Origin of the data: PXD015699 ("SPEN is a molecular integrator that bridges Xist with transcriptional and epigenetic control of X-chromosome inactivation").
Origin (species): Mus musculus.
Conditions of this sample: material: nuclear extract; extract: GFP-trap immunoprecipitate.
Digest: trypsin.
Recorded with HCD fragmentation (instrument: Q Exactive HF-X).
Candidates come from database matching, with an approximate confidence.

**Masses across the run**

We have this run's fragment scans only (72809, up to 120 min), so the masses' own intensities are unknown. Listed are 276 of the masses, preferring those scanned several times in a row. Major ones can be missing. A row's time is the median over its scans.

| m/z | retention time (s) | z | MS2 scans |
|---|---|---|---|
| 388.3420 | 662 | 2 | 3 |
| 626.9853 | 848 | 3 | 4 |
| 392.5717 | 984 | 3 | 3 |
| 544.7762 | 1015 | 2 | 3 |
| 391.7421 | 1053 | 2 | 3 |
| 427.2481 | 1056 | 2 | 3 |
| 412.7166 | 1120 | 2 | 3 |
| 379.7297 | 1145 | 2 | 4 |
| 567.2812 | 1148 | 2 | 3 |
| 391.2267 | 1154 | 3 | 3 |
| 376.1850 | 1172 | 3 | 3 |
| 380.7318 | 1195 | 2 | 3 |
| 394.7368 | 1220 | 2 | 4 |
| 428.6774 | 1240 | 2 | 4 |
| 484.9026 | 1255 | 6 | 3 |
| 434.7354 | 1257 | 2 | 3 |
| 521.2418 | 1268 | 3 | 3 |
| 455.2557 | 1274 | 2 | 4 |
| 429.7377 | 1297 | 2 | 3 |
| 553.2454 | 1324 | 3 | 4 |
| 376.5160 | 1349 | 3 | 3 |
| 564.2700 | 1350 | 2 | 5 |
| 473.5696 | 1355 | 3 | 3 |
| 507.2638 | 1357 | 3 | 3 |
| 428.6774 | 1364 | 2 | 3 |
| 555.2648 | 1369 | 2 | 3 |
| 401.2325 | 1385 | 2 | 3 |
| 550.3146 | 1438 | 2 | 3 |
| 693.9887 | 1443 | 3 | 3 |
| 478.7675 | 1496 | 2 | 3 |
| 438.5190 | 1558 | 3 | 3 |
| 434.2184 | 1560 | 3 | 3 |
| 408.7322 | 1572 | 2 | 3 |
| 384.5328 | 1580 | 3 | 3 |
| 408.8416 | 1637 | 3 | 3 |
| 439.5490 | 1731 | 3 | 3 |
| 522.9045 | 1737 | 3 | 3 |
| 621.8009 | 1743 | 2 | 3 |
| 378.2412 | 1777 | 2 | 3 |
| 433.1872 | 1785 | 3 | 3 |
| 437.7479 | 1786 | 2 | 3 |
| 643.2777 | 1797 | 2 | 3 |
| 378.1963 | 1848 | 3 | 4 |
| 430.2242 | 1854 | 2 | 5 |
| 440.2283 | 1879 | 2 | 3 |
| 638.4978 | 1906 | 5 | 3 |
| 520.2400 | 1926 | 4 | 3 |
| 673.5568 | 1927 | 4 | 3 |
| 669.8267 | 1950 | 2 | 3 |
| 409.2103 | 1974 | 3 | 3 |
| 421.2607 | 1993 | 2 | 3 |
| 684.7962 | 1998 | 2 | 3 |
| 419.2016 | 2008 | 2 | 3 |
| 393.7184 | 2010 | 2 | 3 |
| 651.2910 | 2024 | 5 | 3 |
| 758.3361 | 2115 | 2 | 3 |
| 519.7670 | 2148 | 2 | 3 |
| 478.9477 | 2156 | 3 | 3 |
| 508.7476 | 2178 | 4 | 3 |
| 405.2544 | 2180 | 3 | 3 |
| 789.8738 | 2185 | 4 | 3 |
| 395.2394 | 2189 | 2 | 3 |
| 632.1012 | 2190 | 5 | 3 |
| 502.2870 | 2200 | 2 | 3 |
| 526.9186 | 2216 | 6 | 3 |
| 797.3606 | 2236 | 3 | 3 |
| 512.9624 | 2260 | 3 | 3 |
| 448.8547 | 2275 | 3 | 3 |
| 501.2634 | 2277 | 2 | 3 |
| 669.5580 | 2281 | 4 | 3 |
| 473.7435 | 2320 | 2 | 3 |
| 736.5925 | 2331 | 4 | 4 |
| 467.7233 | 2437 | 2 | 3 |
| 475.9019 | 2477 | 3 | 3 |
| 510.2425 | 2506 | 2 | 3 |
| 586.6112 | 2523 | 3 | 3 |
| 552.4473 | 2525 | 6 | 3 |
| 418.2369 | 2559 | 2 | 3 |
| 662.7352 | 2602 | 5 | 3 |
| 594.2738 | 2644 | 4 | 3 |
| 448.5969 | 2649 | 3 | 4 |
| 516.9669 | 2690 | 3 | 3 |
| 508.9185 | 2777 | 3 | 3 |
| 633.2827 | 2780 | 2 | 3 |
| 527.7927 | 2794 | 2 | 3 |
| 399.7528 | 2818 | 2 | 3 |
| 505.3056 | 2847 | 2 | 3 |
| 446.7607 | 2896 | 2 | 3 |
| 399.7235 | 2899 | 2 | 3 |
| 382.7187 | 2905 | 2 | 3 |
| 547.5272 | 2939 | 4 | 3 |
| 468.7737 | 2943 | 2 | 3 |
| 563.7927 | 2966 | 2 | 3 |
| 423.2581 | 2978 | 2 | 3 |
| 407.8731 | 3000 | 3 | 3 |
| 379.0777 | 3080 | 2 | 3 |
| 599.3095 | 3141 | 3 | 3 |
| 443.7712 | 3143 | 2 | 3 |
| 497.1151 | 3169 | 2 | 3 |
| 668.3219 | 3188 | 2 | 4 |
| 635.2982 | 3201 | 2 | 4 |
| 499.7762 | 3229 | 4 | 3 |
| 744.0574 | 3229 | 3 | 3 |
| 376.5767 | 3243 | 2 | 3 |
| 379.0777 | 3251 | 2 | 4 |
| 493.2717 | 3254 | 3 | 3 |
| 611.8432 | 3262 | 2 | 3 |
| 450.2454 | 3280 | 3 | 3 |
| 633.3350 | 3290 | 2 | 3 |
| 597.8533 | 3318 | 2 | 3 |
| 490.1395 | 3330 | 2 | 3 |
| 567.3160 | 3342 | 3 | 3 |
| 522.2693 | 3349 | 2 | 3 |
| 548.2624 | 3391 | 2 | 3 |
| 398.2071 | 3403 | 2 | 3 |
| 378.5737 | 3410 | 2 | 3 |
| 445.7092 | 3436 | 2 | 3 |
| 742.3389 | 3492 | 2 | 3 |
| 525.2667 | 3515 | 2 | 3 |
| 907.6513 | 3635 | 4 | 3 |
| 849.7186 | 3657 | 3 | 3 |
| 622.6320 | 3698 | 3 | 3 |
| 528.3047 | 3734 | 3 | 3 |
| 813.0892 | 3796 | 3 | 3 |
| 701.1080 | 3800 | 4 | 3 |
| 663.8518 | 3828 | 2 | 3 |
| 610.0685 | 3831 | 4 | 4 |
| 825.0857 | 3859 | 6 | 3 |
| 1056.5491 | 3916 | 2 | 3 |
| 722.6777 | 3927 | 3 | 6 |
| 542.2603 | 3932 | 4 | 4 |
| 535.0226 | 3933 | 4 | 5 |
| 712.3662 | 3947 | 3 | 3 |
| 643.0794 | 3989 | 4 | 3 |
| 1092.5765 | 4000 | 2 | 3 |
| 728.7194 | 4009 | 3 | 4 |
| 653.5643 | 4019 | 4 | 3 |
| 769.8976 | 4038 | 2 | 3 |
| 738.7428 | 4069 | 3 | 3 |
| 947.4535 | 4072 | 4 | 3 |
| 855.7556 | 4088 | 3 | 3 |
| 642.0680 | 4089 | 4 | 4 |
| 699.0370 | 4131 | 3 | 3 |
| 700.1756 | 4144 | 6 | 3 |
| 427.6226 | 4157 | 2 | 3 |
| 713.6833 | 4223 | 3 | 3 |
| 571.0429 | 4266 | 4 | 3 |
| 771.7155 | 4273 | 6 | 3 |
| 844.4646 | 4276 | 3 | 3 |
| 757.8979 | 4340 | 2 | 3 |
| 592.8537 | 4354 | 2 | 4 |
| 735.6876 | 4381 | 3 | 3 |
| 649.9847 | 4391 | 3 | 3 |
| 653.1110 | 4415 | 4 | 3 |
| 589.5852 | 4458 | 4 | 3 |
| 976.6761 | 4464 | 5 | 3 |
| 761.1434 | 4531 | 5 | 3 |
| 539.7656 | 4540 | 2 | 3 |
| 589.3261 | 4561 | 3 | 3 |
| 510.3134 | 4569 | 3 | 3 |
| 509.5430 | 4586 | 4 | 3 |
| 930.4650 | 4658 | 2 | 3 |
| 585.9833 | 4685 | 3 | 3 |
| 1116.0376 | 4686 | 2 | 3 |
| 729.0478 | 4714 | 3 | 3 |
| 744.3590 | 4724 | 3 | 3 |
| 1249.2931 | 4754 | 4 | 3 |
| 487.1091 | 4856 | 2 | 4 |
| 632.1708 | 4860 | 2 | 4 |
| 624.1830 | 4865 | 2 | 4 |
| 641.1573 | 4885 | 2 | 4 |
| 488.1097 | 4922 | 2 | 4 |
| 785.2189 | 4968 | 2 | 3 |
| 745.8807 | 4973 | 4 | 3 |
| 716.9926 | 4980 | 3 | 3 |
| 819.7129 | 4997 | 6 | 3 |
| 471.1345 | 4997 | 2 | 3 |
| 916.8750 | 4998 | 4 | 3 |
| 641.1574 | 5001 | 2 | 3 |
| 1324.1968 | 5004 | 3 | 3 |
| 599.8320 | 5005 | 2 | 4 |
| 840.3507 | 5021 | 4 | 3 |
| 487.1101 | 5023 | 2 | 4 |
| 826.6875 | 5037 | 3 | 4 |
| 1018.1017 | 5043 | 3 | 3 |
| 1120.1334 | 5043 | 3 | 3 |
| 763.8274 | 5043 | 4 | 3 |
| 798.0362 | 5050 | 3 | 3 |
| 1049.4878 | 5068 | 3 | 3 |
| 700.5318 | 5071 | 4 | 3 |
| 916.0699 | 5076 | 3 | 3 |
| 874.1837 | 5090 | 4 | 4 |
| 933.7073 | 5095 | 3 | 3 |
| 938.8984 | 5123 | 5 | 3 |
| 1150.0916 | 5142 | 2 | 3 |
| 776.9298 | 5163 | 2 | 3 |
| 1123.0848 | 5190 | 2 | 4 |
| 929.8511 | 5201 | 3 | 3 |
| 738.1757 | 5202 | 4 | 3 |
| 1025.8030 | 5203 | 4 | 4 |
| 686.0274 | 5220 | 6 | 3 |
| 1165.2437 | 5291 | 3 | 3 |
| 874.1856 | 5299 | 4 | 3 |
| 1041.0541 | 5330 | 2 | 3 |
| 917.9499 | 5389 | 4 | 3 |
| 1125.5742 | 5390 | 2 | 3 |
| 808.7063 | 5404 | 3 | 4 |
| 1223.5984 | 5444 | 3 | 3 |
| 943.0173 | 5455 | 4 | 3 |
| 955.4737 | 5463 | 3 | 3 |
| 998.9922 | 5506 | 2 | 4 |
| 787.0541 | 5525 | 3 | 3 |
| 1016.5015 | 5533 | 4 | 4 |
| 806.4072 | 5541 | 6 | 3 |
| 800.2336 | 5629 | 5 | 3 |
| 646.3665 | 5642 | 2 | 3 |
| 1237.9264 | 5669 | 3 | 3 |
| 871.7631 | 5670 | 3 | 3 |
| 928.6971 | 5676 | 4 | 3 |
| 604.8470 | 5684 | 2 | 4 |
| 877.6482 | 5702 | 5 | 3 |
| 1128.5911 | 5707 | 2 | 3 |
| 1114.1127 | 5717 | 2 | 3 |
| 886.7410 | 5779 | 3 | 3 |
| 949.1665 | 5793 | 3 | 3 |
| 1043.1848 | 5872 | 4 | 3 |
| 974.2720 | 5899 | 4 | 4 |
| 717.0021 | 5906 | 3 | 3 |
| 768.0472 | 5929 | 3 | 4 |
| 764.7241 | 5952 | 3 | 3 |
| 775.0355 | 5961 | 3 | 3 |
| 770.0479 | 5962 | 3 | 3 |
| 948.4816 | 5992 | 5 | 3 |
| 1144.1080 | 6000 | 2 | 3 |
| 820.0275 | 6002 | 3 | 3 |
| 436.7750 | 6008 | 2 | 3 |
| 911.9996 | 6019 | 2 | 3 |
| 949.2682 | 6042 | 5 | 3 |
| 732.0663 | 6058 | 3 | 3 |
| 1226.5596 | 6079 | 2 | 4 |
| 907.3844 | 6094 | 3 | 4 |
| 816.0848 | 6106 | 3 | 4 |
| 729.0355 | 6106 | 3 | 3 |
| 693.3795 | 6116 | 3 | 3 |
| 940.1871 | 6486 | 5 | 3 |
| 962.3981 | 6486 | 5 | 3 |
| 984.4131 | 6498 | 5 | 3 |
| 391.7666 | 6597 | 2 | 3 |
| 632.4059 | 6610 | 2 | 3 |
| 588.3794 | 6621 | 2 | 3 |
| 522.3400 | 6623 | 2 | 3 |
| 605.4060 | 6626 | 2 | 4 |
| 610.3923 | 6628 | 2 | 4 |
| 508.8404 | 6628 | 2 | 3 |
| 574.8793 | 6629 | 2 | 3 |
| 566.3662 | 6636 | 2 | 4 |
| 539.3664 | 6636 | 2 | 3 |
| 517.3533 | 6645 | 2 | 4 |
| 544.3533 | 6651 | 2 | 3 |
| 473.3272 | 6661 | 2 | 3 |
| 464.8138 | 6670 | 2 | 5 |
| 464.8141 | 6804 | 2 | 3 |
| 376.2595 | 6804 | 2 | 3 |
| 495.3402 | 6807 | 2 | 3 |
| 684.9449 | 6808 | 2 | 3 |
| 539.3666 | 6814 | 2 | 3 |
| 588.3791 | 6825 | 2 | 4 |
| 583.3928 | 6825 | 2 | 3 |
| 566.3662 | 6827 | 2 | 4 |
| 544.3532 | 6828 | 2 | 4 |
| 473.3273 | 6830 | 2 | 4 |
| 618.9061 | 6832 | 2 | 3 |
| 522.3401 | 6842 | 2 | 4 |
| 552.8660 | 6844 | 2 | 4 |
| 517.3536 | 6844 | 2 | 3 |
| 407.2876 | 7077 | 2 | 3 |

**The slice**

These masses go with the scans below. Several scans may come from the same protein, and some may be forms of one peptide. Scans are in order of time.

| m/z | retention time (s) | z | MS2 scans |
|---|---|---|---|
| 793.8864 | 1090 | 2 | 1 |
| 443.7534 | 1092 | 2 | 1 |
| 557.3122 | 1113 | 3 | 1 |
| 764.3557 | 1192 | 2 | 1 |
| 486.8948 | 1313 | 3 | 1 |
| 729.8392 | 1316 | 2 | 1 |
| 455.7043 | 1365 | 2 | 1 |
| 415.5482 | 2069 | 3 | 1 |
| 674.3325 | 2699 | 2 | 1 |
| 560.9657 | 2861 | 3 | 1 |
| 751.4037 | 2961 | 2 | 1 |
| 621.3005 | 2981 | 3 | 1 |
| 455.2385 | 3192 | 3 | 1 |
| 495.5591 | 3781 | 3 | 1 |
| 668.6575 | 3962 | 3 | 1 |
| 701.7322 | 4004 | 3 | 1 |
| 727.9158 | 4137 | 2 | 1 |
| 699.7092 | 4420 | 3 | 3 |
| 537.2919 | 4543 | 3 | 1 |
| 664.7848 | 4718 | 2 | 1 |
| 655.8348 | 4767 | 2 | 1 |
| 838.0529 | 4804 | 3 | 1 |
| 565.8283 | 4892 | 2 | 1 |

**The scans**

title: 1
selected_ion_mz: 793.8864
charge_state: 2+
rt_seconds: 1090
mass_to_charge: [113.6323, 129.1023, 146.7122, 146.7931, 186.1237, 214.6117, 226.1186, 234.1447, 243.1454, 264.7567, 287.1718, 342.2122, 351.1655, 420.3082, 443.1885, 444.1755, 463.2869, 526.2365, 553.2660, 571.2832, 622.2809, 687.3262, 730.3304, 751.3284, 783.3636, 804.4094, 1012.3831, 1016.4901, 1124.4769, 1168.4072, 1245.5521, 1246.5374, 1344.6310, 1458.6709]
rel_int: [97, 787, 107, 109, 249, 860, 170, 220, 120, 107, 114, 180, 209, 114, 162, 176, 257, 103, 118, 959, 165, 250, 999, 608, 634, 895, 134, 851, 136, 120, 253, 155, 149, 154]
Interpretation: KNVGGDPDPEDTKSK
Confidence: 0.99
Ion assignments: {"129.1023": "y_1-H2O", "226.1186": "b_2-NH3", "234.1447": "y_2", "243.1454": "b_2", "342.2122": "b_3", "463.2869": "y_4", "571.2832": "b_6", "783.3636": "b_8", "804.4094": "y_7", "1016.4901": "y_9", "1124.4769": "b_11", "1245.5521": "y_12", "1344.6310": "y_13", "1458.6709": "y_14"}

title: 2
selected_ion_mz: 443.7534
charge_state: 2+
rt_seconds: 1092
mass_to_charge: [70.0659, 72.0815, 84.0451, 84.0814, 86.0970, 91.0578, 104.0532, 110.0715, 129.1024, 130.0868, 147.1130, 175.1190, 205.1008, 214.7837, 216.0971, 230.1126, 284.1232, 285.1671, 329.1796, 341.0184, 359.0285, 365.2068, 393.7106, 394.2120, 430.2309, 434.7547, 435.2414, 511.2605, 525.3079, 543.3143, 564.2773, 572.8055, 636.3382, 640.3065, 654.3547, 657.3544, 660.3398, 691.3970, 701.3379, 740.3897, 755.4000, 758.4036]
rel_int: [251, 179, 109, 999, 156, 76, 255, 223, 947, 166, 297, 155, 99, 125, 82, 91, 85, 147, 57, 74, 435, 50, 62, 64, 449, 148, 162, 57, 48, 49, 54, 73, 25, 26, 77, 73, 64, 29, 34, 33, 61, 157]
Interpretation: KTNIPADK
Confidence: 0.99
Ion assignments: {"70.0659": "imm P", "84.0814": "imm K-NH3", "86.0970": "imm L/I", "129.1024": "y_1-H2O", "130.0868": "y_1-NH3", "147.1130": "y_1", "284.1232": "int(PAD)", "329.1796": "y_6²⁺", "430.2309": "y_4", "434.7547": "p-H2O²⁺", "435.2414": "p-NH3²⁺", "525.3079": "y_5-H2O", "543.3143": "y_5", "657.3544": "y_6", "740.3897": "b_7", "758.4036": "y_7"}

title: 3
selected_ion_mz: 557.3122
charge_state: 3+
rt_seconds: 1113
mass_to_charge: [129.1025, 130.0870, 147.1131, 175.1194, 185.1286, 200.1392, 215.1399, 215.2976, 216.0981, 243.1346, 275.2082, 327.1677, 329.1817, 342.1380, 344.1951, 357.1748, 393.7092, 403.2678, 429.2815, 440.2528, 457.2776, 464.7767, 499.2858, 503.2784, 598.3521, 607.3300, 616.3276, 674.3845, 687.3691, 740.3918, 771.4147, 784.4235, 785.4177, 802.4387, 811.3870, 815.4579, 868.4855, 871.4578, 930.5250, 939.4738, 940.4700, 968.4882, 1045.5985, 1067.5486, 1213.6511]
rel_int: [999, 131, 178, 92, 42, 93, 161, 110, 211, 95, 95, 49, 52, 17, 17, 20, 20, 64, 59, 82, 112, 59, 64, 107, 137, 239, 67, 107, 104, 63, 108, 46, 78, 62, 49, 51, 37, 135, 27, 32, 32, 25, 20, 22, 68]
Against scan 2, this peptide measures about 783.42 Da heavier. Shared peaks include scan 2's b_7 and y_1. Moved by the same mass: that scan's y_4 to 1213.6511 (y_11 here).
Interpretation: KTNIPADKQDGVKQK
Confidence: 0.99
Ion assignments: {"129.1025": "y_1-H2O", "130.0870": "y_1-NH3", "147.1131": "y_1", "327.1677": "b_3-NH3", "329.1817": "y_6-NH3²⁺", "344.1951": "b_3", "403.2678": "y_3", "429.2815": "a_4", "440.2528": "b_4-NH3", "457.2776": "b_4", "607.3300": "y_11²⁺", "674.3845": "y_6", "740.3918": "b_7", "771.4147": "y_14²⁺", "784.4235": "y_7-H2O", "785.4177": "y_7-NH3", "802.4387": "y_7", "868.4855": "b_8", "930.5250": "y_8", "1213.6511": "y_11"}

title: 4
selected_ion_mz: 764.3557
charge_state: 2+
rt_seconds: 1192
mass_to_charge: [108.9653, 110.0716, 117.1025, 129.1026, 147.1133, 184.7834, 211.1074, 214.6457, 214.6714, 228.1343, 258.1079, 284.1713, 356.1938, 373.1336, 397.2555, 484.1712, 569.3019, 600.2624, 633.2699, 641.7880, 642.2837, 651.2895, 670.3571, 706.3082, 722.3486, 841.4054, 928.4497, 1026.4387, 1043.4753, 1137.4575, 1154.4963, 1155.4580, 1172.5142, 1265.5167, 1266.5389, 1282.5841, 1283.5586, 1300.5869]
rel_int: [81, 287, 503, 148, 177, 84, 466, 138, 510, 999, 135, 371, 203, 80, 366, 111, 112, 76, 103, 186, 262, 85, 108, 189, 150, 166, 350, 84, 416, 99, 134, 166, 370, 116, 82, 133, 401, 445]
Interpretation: VQQEDSGNTGDIHK
Confidence: 0.99
Ion assignments: {"110.0716": "imm H", "129.1026": "y_1-H2O", "147.1133": "y_1", "211.1074": "b_2-NH3", "228.1343": "b_2", "258.1079": "int(QE)", "284.1713": "y_2", "356.1938": "b_3", "373.1336": "int(QED)", "397.2555": "y_3", "569.3019": "y_5", "600.2624": "b_5", "641.7880": "y_12-H2O²⁺", "642.2837": "y_12-NH3²⁺", "670.3571": "y_6", "706.3082": "y_13-NH3²⁺", "841.4054": "y_8", "928.4497": "y_9", "1026.4387": "y_10-NH3", "1043.4753": "y_10", "1154.4963": "y_11-H2O", "1172.5142": "y_11", "1282.5841": "y_12-H2O", "1283.5586": "y_12-NH3", "1300.5869": "y_12"}

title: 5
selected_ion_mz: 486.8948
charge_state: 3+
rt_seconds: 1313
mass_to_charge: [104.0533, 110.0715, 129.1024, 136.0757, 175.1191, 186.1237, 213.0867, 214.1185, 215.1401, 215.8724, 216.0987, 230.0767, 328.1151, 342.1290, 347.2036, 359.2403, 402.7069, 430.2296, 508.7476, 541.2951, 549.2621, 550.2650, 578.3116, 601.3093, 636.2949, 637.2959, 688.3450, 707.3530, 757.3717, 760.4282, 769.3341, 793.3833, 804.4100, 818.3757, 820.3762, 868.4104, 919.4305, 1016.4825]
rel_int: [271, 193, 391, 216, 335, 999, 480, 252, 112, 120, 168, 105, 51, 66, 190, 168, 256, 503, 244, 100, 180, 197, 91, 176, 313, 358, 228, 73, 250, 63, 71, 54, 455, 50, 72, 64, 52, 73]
Relative to scan 1, this peptide measures about 128.10 Da lighter. Shared peaks include that scan's y_7 and y_9. Moved by the same mass: that scan's b_3 to 214.1185 (b_2 here).
Interpretation: NVGGDPDPEDTKSK
Confidence: 0.90
Ion assignments: {"129.1024": "y_1-H2O", "186.1237": "a_2", "214.1185": "b_2", "230.0767": "int(GGD)", "328.1151": "int(DPD)", "342.1290": "int(DPE)", "402.7069": "y_7²⁺", "508.7476": "y_9²⁺", "578.3116": "y_5", "707.3530": "y_6", "804.4100": "y_7", "919.4305": "y_8", "1016.4825": "y_9"}

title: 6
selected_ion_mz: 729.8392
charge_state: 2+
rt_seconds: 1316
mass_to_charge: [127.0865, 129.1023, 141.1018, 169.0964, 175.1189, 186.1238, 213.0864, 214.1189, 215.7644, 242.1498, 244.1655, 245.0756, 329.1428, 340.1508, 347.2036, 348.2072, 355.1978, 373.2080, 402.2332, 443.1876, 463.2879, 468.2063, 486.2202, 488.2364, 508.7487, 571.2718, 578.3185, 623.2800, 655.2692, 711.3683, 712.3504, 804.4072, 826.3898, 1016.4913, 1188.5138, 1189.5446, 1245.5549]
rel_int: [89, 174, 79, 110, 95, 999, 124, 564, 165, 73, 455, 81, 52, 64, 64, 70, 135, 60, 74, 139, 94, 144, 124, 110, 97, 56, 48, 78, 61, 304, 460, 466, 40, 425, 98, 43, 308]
The same neutral mass as scan 5, at another charge and at about the same time. Shared peaks include that scan's b_2, y_5, y_7, y_9 and y_9²⁺.
Interpretation: NVGGDPDPEDTKSK
Confidence: 0.90
Ion assignments: {"129.1023": "y_1-H2O", "186.1238": "a_2", "213.0864": "int(DP)", "214.1189": "b_2", "245.0756": "int(ED)", "443.1876": "b_5", "463.2879": "y_4", "508.7487": "y_9²⁺", "571.2718": "int(PEDTK)", "578.3185": "y_5", "623.2800": "y_12²⁺", "655.2692": "b_7", "804.4072": "y_7", "1016.4913": "y_9", "1245.5549": "y_12"}

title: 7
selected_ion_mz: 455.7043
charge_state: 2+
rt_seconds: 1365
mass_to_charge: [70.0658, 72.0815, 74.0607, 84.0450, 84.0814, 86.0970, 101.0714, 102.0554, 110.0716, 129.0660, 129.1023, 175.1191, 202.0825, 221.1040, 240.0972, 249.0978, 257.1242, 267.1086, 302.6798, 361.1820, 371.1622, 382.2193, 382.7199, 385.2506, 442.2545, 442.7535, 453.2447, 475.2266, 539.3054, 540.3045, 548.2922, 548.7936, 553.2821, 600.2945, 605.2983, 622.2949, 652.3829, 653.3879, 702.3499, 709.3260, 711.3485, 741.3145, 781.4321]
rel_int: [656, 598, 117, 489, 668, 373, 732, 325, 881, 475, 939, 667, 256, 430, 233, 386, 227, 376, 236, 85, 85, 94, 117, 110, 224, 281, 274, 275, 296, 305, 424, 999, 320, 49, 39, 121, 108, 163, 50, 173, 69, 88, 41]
Interpretation: SNSFNADR
Confidence: 0.90
Ion assignments: {"175.1191": "y_1", "202.0825": "b_2", "361.1820": "y_3", "475.2266": "y_4", "622.2949": "y_5", "709.3260": "y_6"}

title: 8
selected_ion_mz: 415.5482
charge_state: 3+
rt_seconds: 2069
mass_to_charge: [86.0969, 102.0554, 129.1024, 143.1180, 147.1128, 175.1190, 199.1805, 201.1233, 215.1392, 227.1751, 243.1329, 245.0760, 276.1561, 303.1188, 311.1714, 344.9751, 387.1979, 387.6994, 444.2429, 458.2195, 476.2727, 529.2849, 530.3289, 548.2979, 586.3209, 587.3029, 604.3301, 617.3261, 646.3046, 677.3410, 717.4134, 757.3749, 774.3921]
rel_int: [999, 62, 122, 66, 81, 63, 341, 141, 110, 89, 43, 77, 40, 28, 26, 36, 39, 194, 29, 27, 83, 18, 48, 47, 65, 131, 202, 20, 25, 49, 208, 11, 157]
Interpretation: LEDLPENMRK
Confidence: 0.99
Ion assignments: {"86.0969": "imm L/I", "102.0554": "imm E", "129.1024": "y_1-H2O", "147.1128": "y_1", "215.1392": "a_2", "243.1329": "b_2", "245.0760": "int(ED)", "387.6994": "y_6²⁺", "444.2429": "y_7²⁺", "548.2979": "y_4", "677.3410": "y_5", "774.3921": "y_6"}

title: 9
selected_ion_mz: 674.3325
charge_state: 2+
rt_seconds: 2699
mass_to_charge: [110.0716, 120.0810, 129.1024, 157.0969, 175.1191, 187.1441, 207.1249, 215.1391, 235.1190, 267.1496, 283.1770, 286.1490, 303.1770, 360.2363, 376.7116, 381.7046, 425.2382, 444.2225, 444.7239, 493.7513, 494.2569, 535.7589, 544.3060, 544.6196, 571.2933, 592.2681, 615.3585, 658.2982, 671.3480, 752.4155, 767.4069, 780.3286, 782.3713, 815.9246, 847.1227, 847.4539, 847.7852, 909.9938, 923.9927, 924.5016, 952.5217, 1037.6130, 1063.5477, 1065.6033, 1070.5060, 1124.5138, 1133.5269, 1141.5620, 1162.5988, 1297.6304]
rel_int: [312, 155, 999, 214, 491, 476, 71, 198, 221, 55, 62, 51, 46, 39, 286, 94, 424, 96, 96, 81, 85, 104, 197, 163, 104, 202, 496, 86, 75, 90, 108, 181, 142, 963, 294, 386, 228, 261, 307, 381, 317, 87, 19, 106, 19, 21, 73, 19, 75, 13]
Interpretation: unidentified

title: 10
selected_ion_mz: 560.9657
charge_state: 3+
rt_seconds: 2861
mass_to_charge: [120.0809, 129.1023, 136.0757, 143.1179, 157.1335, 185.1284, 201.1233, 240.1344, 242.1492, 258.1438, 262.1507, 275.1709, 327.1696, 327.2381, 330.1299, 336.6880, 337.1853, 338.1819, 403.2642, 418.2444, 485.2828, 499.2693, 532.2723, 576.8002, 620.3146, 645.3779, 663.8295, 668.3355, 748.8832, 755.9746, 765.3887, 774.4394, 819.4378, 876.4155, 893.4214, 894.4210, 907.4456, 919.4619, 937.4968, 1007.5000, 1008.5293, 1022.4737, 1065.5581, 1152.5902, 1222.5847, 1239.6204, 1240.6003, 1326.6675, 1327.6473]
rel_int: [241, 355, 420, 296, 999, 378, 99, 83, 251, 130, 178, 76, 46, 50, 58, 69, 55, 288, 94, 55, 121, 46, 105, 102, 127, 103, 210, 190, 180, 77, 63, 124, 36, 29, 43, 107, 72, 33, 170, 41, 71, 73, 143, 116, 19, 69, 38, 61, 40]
Interpretation: ALGLSSSGAYEELKQK
Confidence: 0.99
Ion assignments: {"129.1023": "y_1-H2O", "136.0757": "imm Y", "157.1335": "a_2", "185.1284": "b_2", "201.1233": "int(LS)", "242.1492": "b_3", "258.1438": "y_2-NH3", "275.1709": "y_2", "403.2642": "y_3", "576.8002": "y_10²⁺", "620.3146": "y_11²⁺", "663.8295": "y_12²⁺", "748.8832": "y_14²⁺", "774.4394": "y_6", "907.4456": "b_10", "937.4968": "y_7", "1008.5293": "y_8", "1065.5581": "y_9", "1152.5902": "y_10", "1222.5847": "y_11-NH3", "1239.6204": "y_11"}

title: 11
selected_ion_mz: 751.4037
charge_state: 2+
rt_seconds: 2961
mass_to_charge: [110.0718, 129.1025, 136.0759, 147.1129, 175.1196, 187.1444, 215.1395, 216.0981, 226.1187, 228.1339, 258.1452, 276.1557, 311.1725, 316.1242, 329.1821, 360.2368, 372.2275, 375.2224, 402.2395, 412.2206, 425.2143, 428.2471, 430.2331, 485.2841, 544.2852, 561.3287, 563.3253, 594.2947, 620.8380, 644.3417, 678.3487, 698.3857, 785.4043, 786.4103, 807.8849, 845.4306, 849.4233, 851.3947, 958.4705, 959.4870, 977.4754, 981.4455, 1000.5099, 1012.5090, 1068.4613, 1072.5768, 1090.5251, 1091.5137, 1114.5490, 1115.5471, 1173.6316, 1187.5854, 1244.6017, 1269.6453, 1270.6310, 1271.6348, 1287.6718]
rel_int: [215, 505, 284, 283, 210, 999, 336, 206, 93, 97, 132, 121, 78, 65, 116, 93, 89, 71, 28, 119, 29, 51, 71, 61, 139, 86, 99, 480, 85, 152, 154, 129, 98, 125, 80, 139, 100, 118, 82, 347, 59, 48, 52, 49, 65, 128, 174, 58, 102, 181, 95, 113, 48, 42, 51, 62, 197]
Interpretation: TINTINFHSVVEK
Confidence: 0.99
Ion assignments: {"110.0718": "imm H", "129.1025": "y_1-H2O", "147.1129": "y_1", "187.1444": "a_2", "215.1395": "b_2", "216.0981": "int(NT)", "228.1339": "int(IN)", "258.1452": "y_2-H2O", "276.1557": "y_2", "311.1725": "b_3-H2O", "329.1821": "b_3", "375.2224": "y_3", "412.2206": "b_4-H2O", "430.2331": "b_4", "561.3287": "y_5", "644.3417": "y_11²⁺", "678.3487": "b_12²⁺", "698.3857": "y_6", "786.4103": "b_7-H2O", "959.4870": "y_8", "1072.5768": "y_9", "1173.6316": "y_10", "1269.6453": "y_11-H2O", "1270.6310": "y_11-NH3", "1271.6348": "y_11-NH3+i", "1287.6718": "y_11"}

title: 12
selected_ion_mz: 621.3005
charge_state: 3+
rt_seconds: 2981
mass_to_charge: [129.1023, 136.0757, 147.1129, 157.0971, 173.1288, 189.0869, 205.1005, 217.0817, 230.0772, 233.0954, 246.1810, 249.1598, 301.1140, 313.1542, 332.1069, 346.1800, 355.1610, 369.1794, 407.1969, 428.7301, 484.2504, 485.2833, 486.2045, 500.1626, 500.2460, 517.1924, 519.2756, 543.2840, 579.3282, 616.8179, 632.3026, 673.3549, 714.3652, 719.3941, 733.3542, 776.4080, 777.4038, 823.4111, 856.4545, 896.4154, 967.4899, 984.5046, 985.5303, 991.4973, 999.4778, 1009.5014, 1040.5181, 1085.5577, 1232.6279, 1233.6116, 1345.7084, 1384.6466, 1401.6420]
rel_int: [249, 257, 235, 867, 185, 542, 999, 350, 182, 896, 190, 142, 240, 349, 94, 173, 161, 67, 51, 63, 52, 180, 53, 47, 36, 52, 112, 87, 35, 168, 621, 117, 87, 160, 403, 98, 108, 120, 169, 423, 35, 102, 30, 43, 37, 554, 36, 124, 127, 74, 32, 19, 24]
Interpretation: SEDNALFTQHSLGSEVK
Confidence: 0.99
Ion assignments: {"129.1023": "y_1-H2O", "147.1129": "y_1", "189.0869": "a_2", "217.0817": "b_2", "246.1810": "y_2", "301.1140": "int(DNA)", "332.1069": "b_3", "428.7301": "y_8²⁺", "484.2504": "y_9-NH3²⁺", "500.1626": "b_5-NH3", "517.1924": "b_5", "519.2756": "y_5", "543.2840": "y_10²⁺", "616.8179": "y_11²⁺", "673.3549": "y_12²⁺", "719.3941": "y_7", "823.4111": "y_15²⁺", "856.4545": "y_8", "967.4899": "y_9-NH3", "984.5046": "y_9", "1085.5577": "y_10", "1232.6279": "y_11", "1345.7084": "y_12"}

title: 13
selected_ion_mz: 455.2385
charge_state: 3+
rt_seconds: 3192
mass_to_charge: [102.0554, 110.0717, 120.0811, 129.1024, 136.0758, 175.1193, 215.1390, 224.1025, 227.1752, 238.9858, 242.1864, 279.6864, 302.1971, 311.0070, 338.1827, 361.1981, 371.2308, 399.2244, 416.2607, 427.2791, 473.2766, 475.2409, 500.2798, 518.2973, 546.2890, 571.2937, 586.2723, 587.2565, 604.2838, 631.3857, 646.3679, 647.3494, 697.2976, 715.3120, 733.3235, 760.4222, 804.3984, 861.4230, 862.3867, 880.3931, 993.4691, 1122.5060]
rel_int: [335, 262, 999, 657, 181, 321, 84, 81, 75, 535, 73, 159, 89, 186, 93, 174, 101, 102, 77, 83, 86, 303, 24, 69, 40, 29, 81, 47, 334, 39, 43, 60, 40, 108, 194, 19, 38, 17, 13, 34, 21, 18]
Interpretation: LKELFEENWR
Confidence: 0.99
Ion assignments: {"102.0554": "imm E", "120.0811": "imm F", "175.1193": "y_1", "242.1864": "b_2", "361.1981": "y_2", "371.2308": "b_3", "475.2409": "y_3", "518.2973": "int(KELF)", "586.2723": "y_4-H2O", "587.2565": "y_4-NH3", "604.2838": "y_4", "631.3857": "b_5", "715.3120": "y_5-H2O", "733.3235": "y_5", "760.4222": "b_6", "862.3867": "y_6-H2O", "880.3931": "y_6", "993.4691": "y_7", "1122.5060": "y_8"}

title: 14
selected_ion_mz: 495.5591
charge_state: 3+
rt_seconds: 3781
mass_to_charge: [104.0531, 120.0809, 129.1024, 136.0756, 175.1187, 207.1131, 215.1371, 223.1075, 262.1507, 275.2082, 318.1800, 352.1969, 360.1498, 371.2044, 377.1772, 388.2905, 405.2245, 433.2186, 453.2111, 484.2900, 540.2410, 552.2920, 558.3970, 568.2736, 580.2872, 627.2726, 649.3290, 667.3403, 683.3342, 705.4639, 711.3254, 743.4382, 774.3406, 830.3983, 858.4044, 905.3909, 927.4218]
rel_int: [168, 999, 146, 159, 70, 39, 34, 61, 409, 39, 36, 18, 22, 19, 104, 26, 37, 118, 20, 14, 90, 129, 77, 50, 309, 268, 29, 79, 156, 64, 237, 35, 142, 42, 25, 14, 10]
Interpretation: REFFMFSYDSR
Confidence: 0.99
Ion assignments: {"104.0531": "imm M", "120.0809": "imm F", "136.0756": "imm Y", "175.1187": "y_1", "262.1507": "y_2", "360.1498": "y_3-NH3", "377.1772": "y_3", "405.2245": "a_3", "433.2186": "b_3", "540.2410": "y_4", "552.2920": "a_4", "580.2872": "b_4", "627.2726": "y_5", "683.3342": "a_5", "711.3254": "b_5", "774.3406": "y_6", "927.4218": "b_7-H2O"}
Likely also present: TIHTDVLFGLLKK, 3+, precursor 495.63. Ions: b_2 215.1371, y_2 275.2082, b_3 352.1969, y_3 388.2905, y_5 558.3970, b_5 568.2736, b_6 667.3403, y_6 705.4639

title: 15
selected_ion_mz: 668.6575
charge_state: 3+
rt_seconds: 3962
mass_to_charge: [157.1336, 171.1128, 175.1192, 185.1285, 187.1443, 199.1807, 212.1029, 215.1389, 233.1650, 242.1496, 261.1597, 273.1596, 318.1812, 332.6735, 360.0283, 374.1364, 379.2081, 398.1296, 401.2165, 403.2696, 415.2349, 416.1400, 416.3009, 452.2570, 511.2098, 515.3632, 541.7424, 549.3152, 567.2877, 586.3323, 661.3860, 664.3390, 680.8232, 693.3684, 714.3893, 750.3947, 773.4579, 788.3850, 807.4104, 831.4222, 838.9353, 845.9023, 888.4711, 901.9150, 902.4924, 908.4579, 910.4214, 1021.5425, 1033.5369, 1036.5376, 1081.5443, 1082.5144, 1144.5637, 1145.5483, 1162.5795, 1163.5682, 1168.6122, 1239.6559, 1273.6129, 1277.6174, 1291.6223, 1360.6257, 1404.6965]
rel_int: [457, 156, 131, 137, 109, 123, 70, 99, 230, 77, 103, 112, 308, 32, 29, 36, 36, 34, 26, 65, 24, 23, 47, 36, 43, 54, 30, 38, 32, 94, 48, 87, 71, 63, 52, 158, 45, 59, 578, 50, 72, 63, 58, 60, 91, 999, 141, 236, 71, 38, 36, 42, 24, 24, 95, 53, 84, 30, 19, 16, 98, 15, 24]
Interpretation: AIEDGNLEEMEEEVRLK
Confidence: 0.99
Ion assignments: {"157.1336": "a_2", "185.1285": "b_2", "416.1400": "int(EDGN)", "416.3009": "y_3", "515.3632": "y_4", "773.4579": "y_6", "788.3850": "y_13²⁺", "845.9023": "y_14²⁺", "901.9150": "y_15-NH3²⁺", "902.4924": "y_7", "910.4214": "y_15²⁺", "1033.5369": "y_8", "1144.5637": "y_9-H2O", "1145.5483": "y_9-NH3", "1162.5795": "y_9", "1273.6129": "y_10-H2O", "1291.6223": "y_10", "1404.6965": "y_11"}

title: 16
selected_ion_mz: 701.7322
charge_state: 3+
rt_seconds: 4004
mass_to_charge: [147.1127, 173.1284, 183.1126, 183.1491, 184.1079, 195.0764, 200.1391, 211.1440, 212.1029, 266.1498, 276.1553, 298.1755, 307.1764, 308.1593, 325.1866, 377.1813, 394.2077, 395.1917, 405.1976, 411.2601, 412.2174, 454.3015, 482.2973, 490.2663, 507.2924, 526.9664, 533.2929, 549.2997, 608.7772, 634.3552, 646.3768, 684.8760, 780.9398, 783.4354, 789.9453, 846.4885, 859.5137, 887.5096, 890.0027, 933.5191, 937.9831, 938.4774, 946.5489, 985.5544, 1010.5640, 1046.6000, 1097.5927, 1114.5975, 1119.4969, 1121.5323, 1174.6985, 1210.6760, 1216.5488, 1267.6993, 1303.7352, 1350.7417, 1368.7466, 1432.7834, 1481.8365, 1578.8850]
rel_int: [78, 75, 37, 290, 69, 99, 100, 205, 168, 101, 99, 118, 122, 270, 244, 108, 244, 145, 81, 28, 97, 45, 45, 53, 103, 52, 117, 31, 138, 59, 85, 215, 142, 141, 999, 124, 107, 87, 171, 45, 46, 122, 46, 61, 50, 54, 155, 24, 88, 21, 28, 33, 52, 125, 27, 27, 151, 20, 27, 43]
Interpretation: NPLSLPLTGLSNLHLKEEK
Confidence: 0.99
Ion assignments: {"147.1127": "y_1", "183.1491": "int(PL-CO)", "184.1079": "a_2", "195.0764": "b_2-NH3", "211.1440": "int(PL)", "212.1029": "b_2", "276.1553": "y_2", "298.1755": "int(PLS)", "307.1764": "b_3-H2O", "308.1593": "b_3-NH3", "325.1866": "b_3", "394.2077": "b_4-H2O", "395.1917": "b_4-NH3", "405.1976": "y_3", "411.2601": "int(PLSL)", "412.2174": "b_4", "482.2973": "int(PLTGL)", "507.2924": "b_5-H2O", "533.2929": "y_4", "549.2997": "y_9²⁺", "634.3552": "y_11²⁺", "646.3768": "y_5", "684.8760": "y_12²⁺", "780.9398": "y_14-H2O²⁺", "783.4354": "y_6", "789.9453": "y_14²⁺", "846.4885": "y_15²⁺", "890.0027": "y_16²⁺", "946.5489": "y_17²⁺", "1010.5640": "y_8", "1097.5927": "y_9", "1210.6760": "y_10", "1267.6993": "y_11", "1303.7352": "b_13-NH3", "1350.7417": "y_12-H2O", "1368.7466": "y_12", "1481.8365": "y_13", "1578.8850": "y_14"}

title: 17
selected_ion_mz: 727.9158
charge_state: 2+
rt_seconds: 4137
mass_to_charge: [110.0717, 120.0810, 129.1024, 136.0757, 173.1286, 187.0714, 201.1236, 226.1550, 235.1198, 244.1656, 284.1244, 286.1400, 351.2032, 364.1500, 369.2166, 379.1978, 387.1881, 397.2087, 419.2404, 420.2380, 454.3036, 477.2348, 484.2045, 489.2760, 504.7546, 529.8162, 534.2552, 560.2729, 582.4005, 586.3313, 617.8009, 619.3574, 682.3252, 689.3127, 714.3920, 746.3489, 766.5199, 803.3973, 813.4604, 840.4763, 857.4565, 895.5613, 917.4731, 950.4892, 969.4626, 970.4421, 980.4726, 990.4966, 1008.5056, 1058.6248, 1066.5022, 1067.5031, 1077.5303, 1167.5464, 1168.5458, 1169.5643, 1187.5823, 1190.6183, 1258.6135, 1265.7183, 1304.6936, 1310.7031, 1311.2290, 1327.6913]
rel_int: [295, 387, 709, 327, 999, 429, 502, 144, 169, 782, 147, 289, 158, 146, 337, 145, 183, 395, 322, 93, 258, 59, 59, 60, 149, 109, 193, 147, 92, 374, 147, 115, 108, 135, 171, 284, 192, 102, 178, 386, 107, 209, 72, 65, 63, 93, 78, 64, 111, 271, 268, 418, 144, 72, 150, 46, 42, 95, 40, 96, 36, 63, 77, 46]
Interpretation: [Gln->pyro-Glu]-QATIYEALKPIPK
Confidence: 0.99
Ion assignments: {"129.1024": "y_1-H2O", "136.0757": "imm Y", "226.1550": "y_2-H2O", "244.1656": "y_2", "284.1244": "b_3", "364.1500": "int(YEA)", "369.2166": "a_4", "379.1978": "b_4-H2O", "397.2087": "b_4", "454.3036": "y_4", "477.2348": "int(IYEA)", "529.8162": "y_9²⁺", "560.2729": "b_5", "582.4005": "y_5", "689.3127": "b_6", "766.5199": "y_7", "895.5613": "y_8", "1058.6248": "y_9"}
Likely also present: THRPPQSGFPEEQLLLSDQQSLPFR, 4+, precursor 727.62. Ions: y_3 419.2404, y_5 619.3574, y_8 990.4966, b_9 1008.5056, y_9 1077.5303, y_10 1190.6183

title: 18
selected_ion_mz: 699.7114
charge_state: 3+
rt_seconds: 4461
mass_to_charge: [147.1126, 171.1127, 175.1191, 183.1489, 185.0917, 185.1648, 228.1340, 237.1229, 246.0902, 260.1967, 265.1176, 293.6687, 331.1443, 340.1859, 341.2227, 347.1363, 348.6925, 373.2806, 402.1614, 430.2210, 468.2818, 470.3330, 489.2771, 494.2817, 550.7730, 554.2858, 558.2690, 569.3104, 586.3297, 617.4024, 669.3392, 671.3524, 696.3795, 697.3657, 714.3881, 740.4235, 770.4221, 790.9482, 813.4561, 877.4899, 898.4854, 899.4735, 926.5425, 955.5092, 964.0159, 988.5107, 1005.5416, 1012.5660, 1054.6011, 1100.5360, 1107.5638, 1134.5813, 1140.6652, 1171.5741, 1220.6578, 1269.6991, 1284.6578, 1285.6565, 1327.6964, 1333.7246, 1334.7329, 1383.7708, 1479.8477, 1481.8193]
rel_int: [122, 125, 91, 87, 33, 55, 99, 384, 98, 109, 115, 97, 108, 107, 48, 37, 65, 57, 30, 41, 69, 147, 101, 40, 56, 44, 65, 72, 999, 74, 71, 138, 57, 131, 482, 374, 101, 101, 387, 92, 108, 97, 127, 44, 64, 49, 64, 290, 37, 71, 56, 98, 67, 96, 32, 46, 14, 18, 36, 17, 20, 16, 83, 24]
Interpretation: GIMNTTPLEKPENLADILK
Confidence: 0.99
Ion assignments: {"147.1126": "y_1", "171.1127": "b_2", "260.1967": "y_2", "340.1859": "int(PLE)", "347.1363": "int(MNT)", "373.2806": "y_3", "468.2818": "int(PLEK)", "740.4235": "y_13²⁺", "790.9482": "y_14²⁺", "898.4854": "y_16²⁺", "964.0159": "y_17²⁺", "1012.5660": "y_9", "1140.6652": "y_10", "1269.6991": "y_11", "1479.8477": "y_13"}

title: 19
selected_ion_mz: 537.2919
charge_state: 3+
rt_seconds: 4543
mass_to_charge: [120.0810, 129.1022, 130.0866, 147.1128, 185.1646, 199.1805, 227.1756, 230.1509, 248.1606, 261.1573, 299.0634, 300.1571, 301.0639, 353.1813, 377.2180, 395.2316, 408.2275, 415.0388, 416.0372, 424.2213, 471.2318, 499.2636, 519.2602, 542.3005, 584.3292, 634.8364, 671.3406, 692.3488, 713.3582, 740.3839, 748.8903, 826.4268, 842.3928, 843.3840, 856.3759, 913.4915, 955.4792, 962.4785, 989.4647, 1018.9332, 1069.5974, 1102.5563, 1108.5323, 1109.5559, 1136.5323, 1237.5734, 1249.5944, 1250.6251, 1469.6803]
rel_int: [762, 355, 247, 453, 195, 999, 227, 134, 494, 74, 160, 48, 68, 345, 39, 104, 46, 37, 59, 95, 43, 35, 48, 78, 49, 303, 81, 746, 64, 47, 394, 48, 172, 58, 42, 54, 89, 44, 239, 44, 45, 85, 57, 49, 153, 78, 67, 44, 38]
Interpretation: ILDAQRLEEFFTK
Confidence: 0.99
Ion assignments: {"120.0810": "imm F", "129.1022": "y_1-H2O", "130.0866": "y_1-NH3", "147.1128": "y_1", "199.1805": "a_2", "227.1756": "b_2", "230.1509": "y_2-H2O", "248.1606": "y_2", "300.1571": "int(LDA)", "377.2180": "y_3-H2O", "395.2316": "y_3", "471.2318": "int(DAQR)", "542.3005": "y_4", "634.8364": "y_10²⁺", "671.3406": "y_5", "692.3488": "y_11²⁺", "740.3839": "y_12-NH3²⁺", "748.8903": "y_12²⁺"}

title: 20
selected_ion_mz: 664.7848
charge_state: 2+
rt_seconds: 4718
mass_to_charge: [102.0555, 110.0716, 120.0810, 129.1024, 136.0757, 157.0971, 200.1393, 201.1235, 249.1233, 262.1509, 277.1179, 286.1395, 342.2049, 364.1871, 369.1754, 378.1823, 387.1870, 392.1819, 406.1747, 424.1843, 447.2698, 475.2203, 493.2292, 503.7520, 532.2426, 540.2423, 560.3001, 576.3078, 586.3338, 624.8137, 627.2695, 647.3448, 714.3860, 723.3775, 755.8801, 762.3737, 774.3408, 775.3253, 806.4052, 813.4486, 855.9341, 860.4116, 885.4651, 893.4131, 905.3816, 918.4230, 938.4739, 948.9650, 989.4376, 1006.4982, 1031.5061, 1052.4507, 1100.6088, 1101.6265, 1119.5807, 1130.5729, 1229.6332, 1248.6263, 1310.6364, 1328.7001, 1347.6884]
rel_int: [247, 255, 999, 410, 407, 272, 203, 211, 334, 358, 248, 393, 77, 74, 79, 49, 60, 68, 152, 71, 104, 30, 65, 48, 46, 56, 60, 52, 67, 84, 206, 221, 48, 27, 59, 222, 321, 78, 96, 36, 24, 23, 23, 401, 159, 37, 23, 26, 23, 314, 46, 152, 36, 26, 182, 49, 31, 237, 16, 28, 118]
Against scan 14, the neutral mass is about 156.10 Da lighter. The peaks in common include scan 14's y_2, y_4, y_5 and y_6. Moved by the same mass: scan 14's b_3 to 277.1179 (b_2 here), b_4 to 424.1843 (b_3 here).
Interpretation: EFFMFSYDSR
Confidence: 0.99
Ion assignments: {"102.0555": "a_1", "120.0810": "imm F", "136.0757": "imm Y", "249.1233": "a_2", "262.1509": "y_2", "277.1179": "b_2", "406.1747": "b_3-H2O", "424.1843": "b_3", "540.2423": "y_4", "627.2695": "y_5", "774.3408": "y_6", "905.3816": "y_7", "1052.4507": "y_8"}

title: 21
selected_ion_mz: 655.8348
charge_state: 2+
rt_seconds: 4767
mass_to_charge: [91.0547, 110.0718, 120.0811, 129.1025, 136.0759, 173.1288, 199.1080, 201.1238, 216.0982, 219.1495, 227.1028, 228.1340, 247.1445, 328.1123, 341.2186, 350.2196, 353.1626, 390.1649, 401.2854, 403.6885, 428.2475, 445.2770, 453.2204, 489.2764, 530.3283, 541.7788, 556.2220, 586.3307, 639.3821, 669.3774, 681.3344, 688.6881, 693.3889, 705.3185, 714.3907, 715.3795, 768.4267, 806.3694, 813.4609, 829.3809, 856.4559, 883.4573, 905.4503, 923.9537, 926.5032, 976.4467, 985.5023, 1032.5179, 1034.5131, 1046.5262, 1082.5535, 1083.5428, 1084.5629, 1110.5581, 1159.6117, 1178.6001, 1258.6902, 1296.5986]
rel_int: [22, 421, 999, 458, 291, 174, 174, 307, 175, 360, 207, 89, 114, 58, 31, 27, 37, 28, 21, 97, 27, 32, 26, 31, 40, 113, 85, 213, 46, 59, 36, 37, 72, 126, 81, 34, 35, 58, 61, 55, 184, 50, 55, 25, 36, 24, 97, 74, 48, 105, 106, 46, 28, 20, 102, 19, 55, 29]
Interpretation: DLPEYYELIR
Confidence: 0.99
Ion assignments: {"136.0759": "imm Y", "201.1238": "a_2", "401.2854": "y_3", "530.3283": "y_4", "541.7788": "y_8²⁺", "693.3889": "y_5", "856.4559": "y_6", "985.5023": "y_7", "1082.5535": "y_8", "1178.6001": "y_9-NH3"}

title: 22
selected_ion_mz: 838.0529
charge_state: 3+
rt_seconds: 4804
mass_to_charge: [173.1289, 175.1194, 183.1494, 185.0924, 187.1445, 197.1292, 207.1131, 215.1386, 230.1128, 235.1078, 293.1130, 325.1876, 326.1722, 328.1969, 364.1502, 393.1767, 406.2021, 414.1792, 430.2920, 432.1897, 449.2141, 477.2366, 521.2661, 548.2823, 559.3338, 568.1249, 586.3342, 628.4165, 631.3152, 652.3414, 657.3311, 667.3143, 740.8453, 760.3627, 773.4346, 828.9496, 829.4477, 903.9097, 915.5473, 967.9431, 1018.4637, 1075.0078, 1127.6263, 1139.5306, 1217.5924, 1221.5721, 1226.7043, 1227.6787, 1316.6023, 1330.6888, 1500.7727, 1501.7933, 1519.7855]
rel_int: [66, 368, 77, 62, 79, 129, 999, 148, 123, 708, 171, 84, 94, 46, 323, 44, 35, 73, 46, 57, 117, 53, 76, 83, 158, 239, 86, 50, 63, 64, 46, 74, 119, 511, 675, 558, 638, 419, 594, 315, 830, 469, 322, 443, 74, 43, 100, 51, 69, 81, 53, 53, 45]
Interpretation: AYELTQYYFYEYGFDEVRR
Confidence: 0.99
Ion assignments: {"175.1194": "y_1", "187.1445": "int(LT-CO)", "197.1292": "int(LT-H2O)", "207.1131": "a_2", "215.1386": "int(LT)", "230.1128": "int(TQ)", "235.1078": "b_2", "293.1130": "int(YE)", "364.1502": "b_3", "393.1767": "int(TQY)", "430.2920": "y_3", "477.2366": "b_4", "521.2661": "y_8²⁺", "559.3338": "y_4", "657.3311": "y_5-NH3", "667.3143": "y_10²⁺", "740.8453": "y_11²⁺", "903.9097": "y_13²⁺", "967.9431": "y_14²⁺", "1018.4637": "y_15²⁺", "1075.0078": "y_16²⁺", "1139.5306": "y_17²⁺", "1316.6023": "y_10-NH3"}

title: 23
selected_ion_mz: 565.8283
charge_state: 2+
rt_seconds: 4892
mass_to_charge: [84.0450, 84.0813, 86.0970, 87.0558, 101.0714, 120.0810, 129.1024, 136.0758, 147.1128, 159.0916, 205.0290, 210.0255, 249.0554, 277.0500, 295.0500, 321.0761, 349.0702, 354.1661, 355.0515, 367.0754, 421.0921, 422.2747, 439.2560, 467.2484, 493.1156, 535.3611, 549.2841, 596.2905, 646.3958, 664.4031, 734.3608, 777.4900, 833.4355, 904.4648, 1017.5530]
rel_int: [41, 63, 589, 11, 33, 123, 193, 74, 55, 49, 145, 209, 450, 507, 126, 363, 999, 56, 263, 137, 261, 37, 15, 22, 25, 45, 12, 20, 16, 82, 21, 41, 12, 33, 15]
Interpretation: [Gln->pyro-Glu]-QELLELFKK
Confidence: 0.99
Ion assignments: {"84.0450": "a_1", "84.0813": "imm K-NH3", "86.0970": "imm L/I", "101.0714": "imm Q", "120.0810": "imm F", "129.1024": "y_1-H2O", "147.1128": "y_1", "354.1661": "b_3", "422.2747": "y_3", "439.2560": "a_4", "467.2484": "b_4", "535.3611": "y_4", "596.2905": "b_5", "646.3958": "y_5-H2O", "664.4031": "y_5", "777.4900": "y_6"}

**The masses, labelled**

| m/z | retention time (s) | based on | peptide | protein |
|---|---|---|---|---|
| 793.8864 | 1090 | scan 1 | KNVGGDPDPEDTKSK | Tasor |
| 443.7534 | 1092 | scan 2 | KTNIPADK | Rbbp8 |
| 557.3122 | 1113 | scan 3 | KTNIPADKQDGVKQK | Rbbp8 |
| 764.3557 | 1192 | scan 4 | VQQEDSGNTGDIHK | Tasor |
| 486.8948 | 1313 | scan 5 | NVGGDPDPEDTKSK | Tasor |
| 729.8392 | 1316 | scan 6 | NVGGDPDPEDTKSK | Tasor |
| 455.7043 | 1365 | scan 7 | SNSFNADR | Tasor |
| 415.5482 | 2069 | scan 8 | LEDLPENMRK | Tasor |
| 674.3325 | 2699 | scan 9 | unassigned | - |
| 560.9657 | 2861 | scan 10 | ALGLSSSGAYEELKQK | Tasor |
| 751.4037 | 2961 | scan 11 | TINTINFHSVVEK | Tasor |
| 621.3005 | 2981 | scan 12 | SEDNALFTQHSLGSEVK | Rbbp8 |
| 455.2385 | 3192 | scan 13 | LKELFEENWR | Tasor |
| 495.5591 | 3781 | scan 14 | REFFMFSYDSR | Tasor |
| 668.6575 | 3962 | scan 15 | AIEDGNLEEMEEEVRLK | Smarca2 |
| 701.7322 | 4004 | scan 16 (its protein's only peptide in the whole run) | NPLSLPLTGLSNLHLKEEK | Ddx19b (rests on one peptide) |
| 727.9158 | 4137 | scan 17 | [Gln->pyro-Glu]-QATIYEALKPIPK | Rbbp8 |
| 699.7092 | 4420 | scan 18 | GIMNTTPLEKPENLADILK | Tasor |
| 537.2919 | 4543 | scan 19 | ILDAQRLEEFFTK | Rbbp8 |
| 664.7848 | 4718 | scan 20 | EFFMFSYDSR | Tasor |
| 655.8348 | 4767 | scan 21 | DLPEYYELIR | Smarca2 |
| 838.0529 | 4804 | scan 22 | AYELTQYYFYEYGFDEVRR | Tasor |
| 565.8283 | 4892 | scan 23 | [Gln->pyro-Glu]-QELLELFKK | Lsg1 |

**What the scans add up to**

- Scans 1, 4, 5, 6, 7, 8, 10, 11, 13, 14, 18, 20 and 22: 12 peptides of Protein TASOR (Tasor, Q69ZR9). These scans cover residues 289-307, 337-344, 503-521, 539-551, 566-576, 614-623, 688-702, 709-718, 750-763 and 789-804 of its 1610 residues.
- Scans 2, 3, 12, 17 and 19: 5 peptides of DNA endonuclease RBBP8 (Rbbp8, Q80YR6). These scans cover residues 50-62, 378-394, 517-529 and 756-770 of its 893 residues.
- Scans 15 and 21: 2 peptides of SWI/SNF-related matrix-associated actin-dependent regulator of chromatin subfamily A member 2 (Smarca2, Q6DIC0). These scans cover residues 1333-1349 and 1422-1431 of its 1577 residues.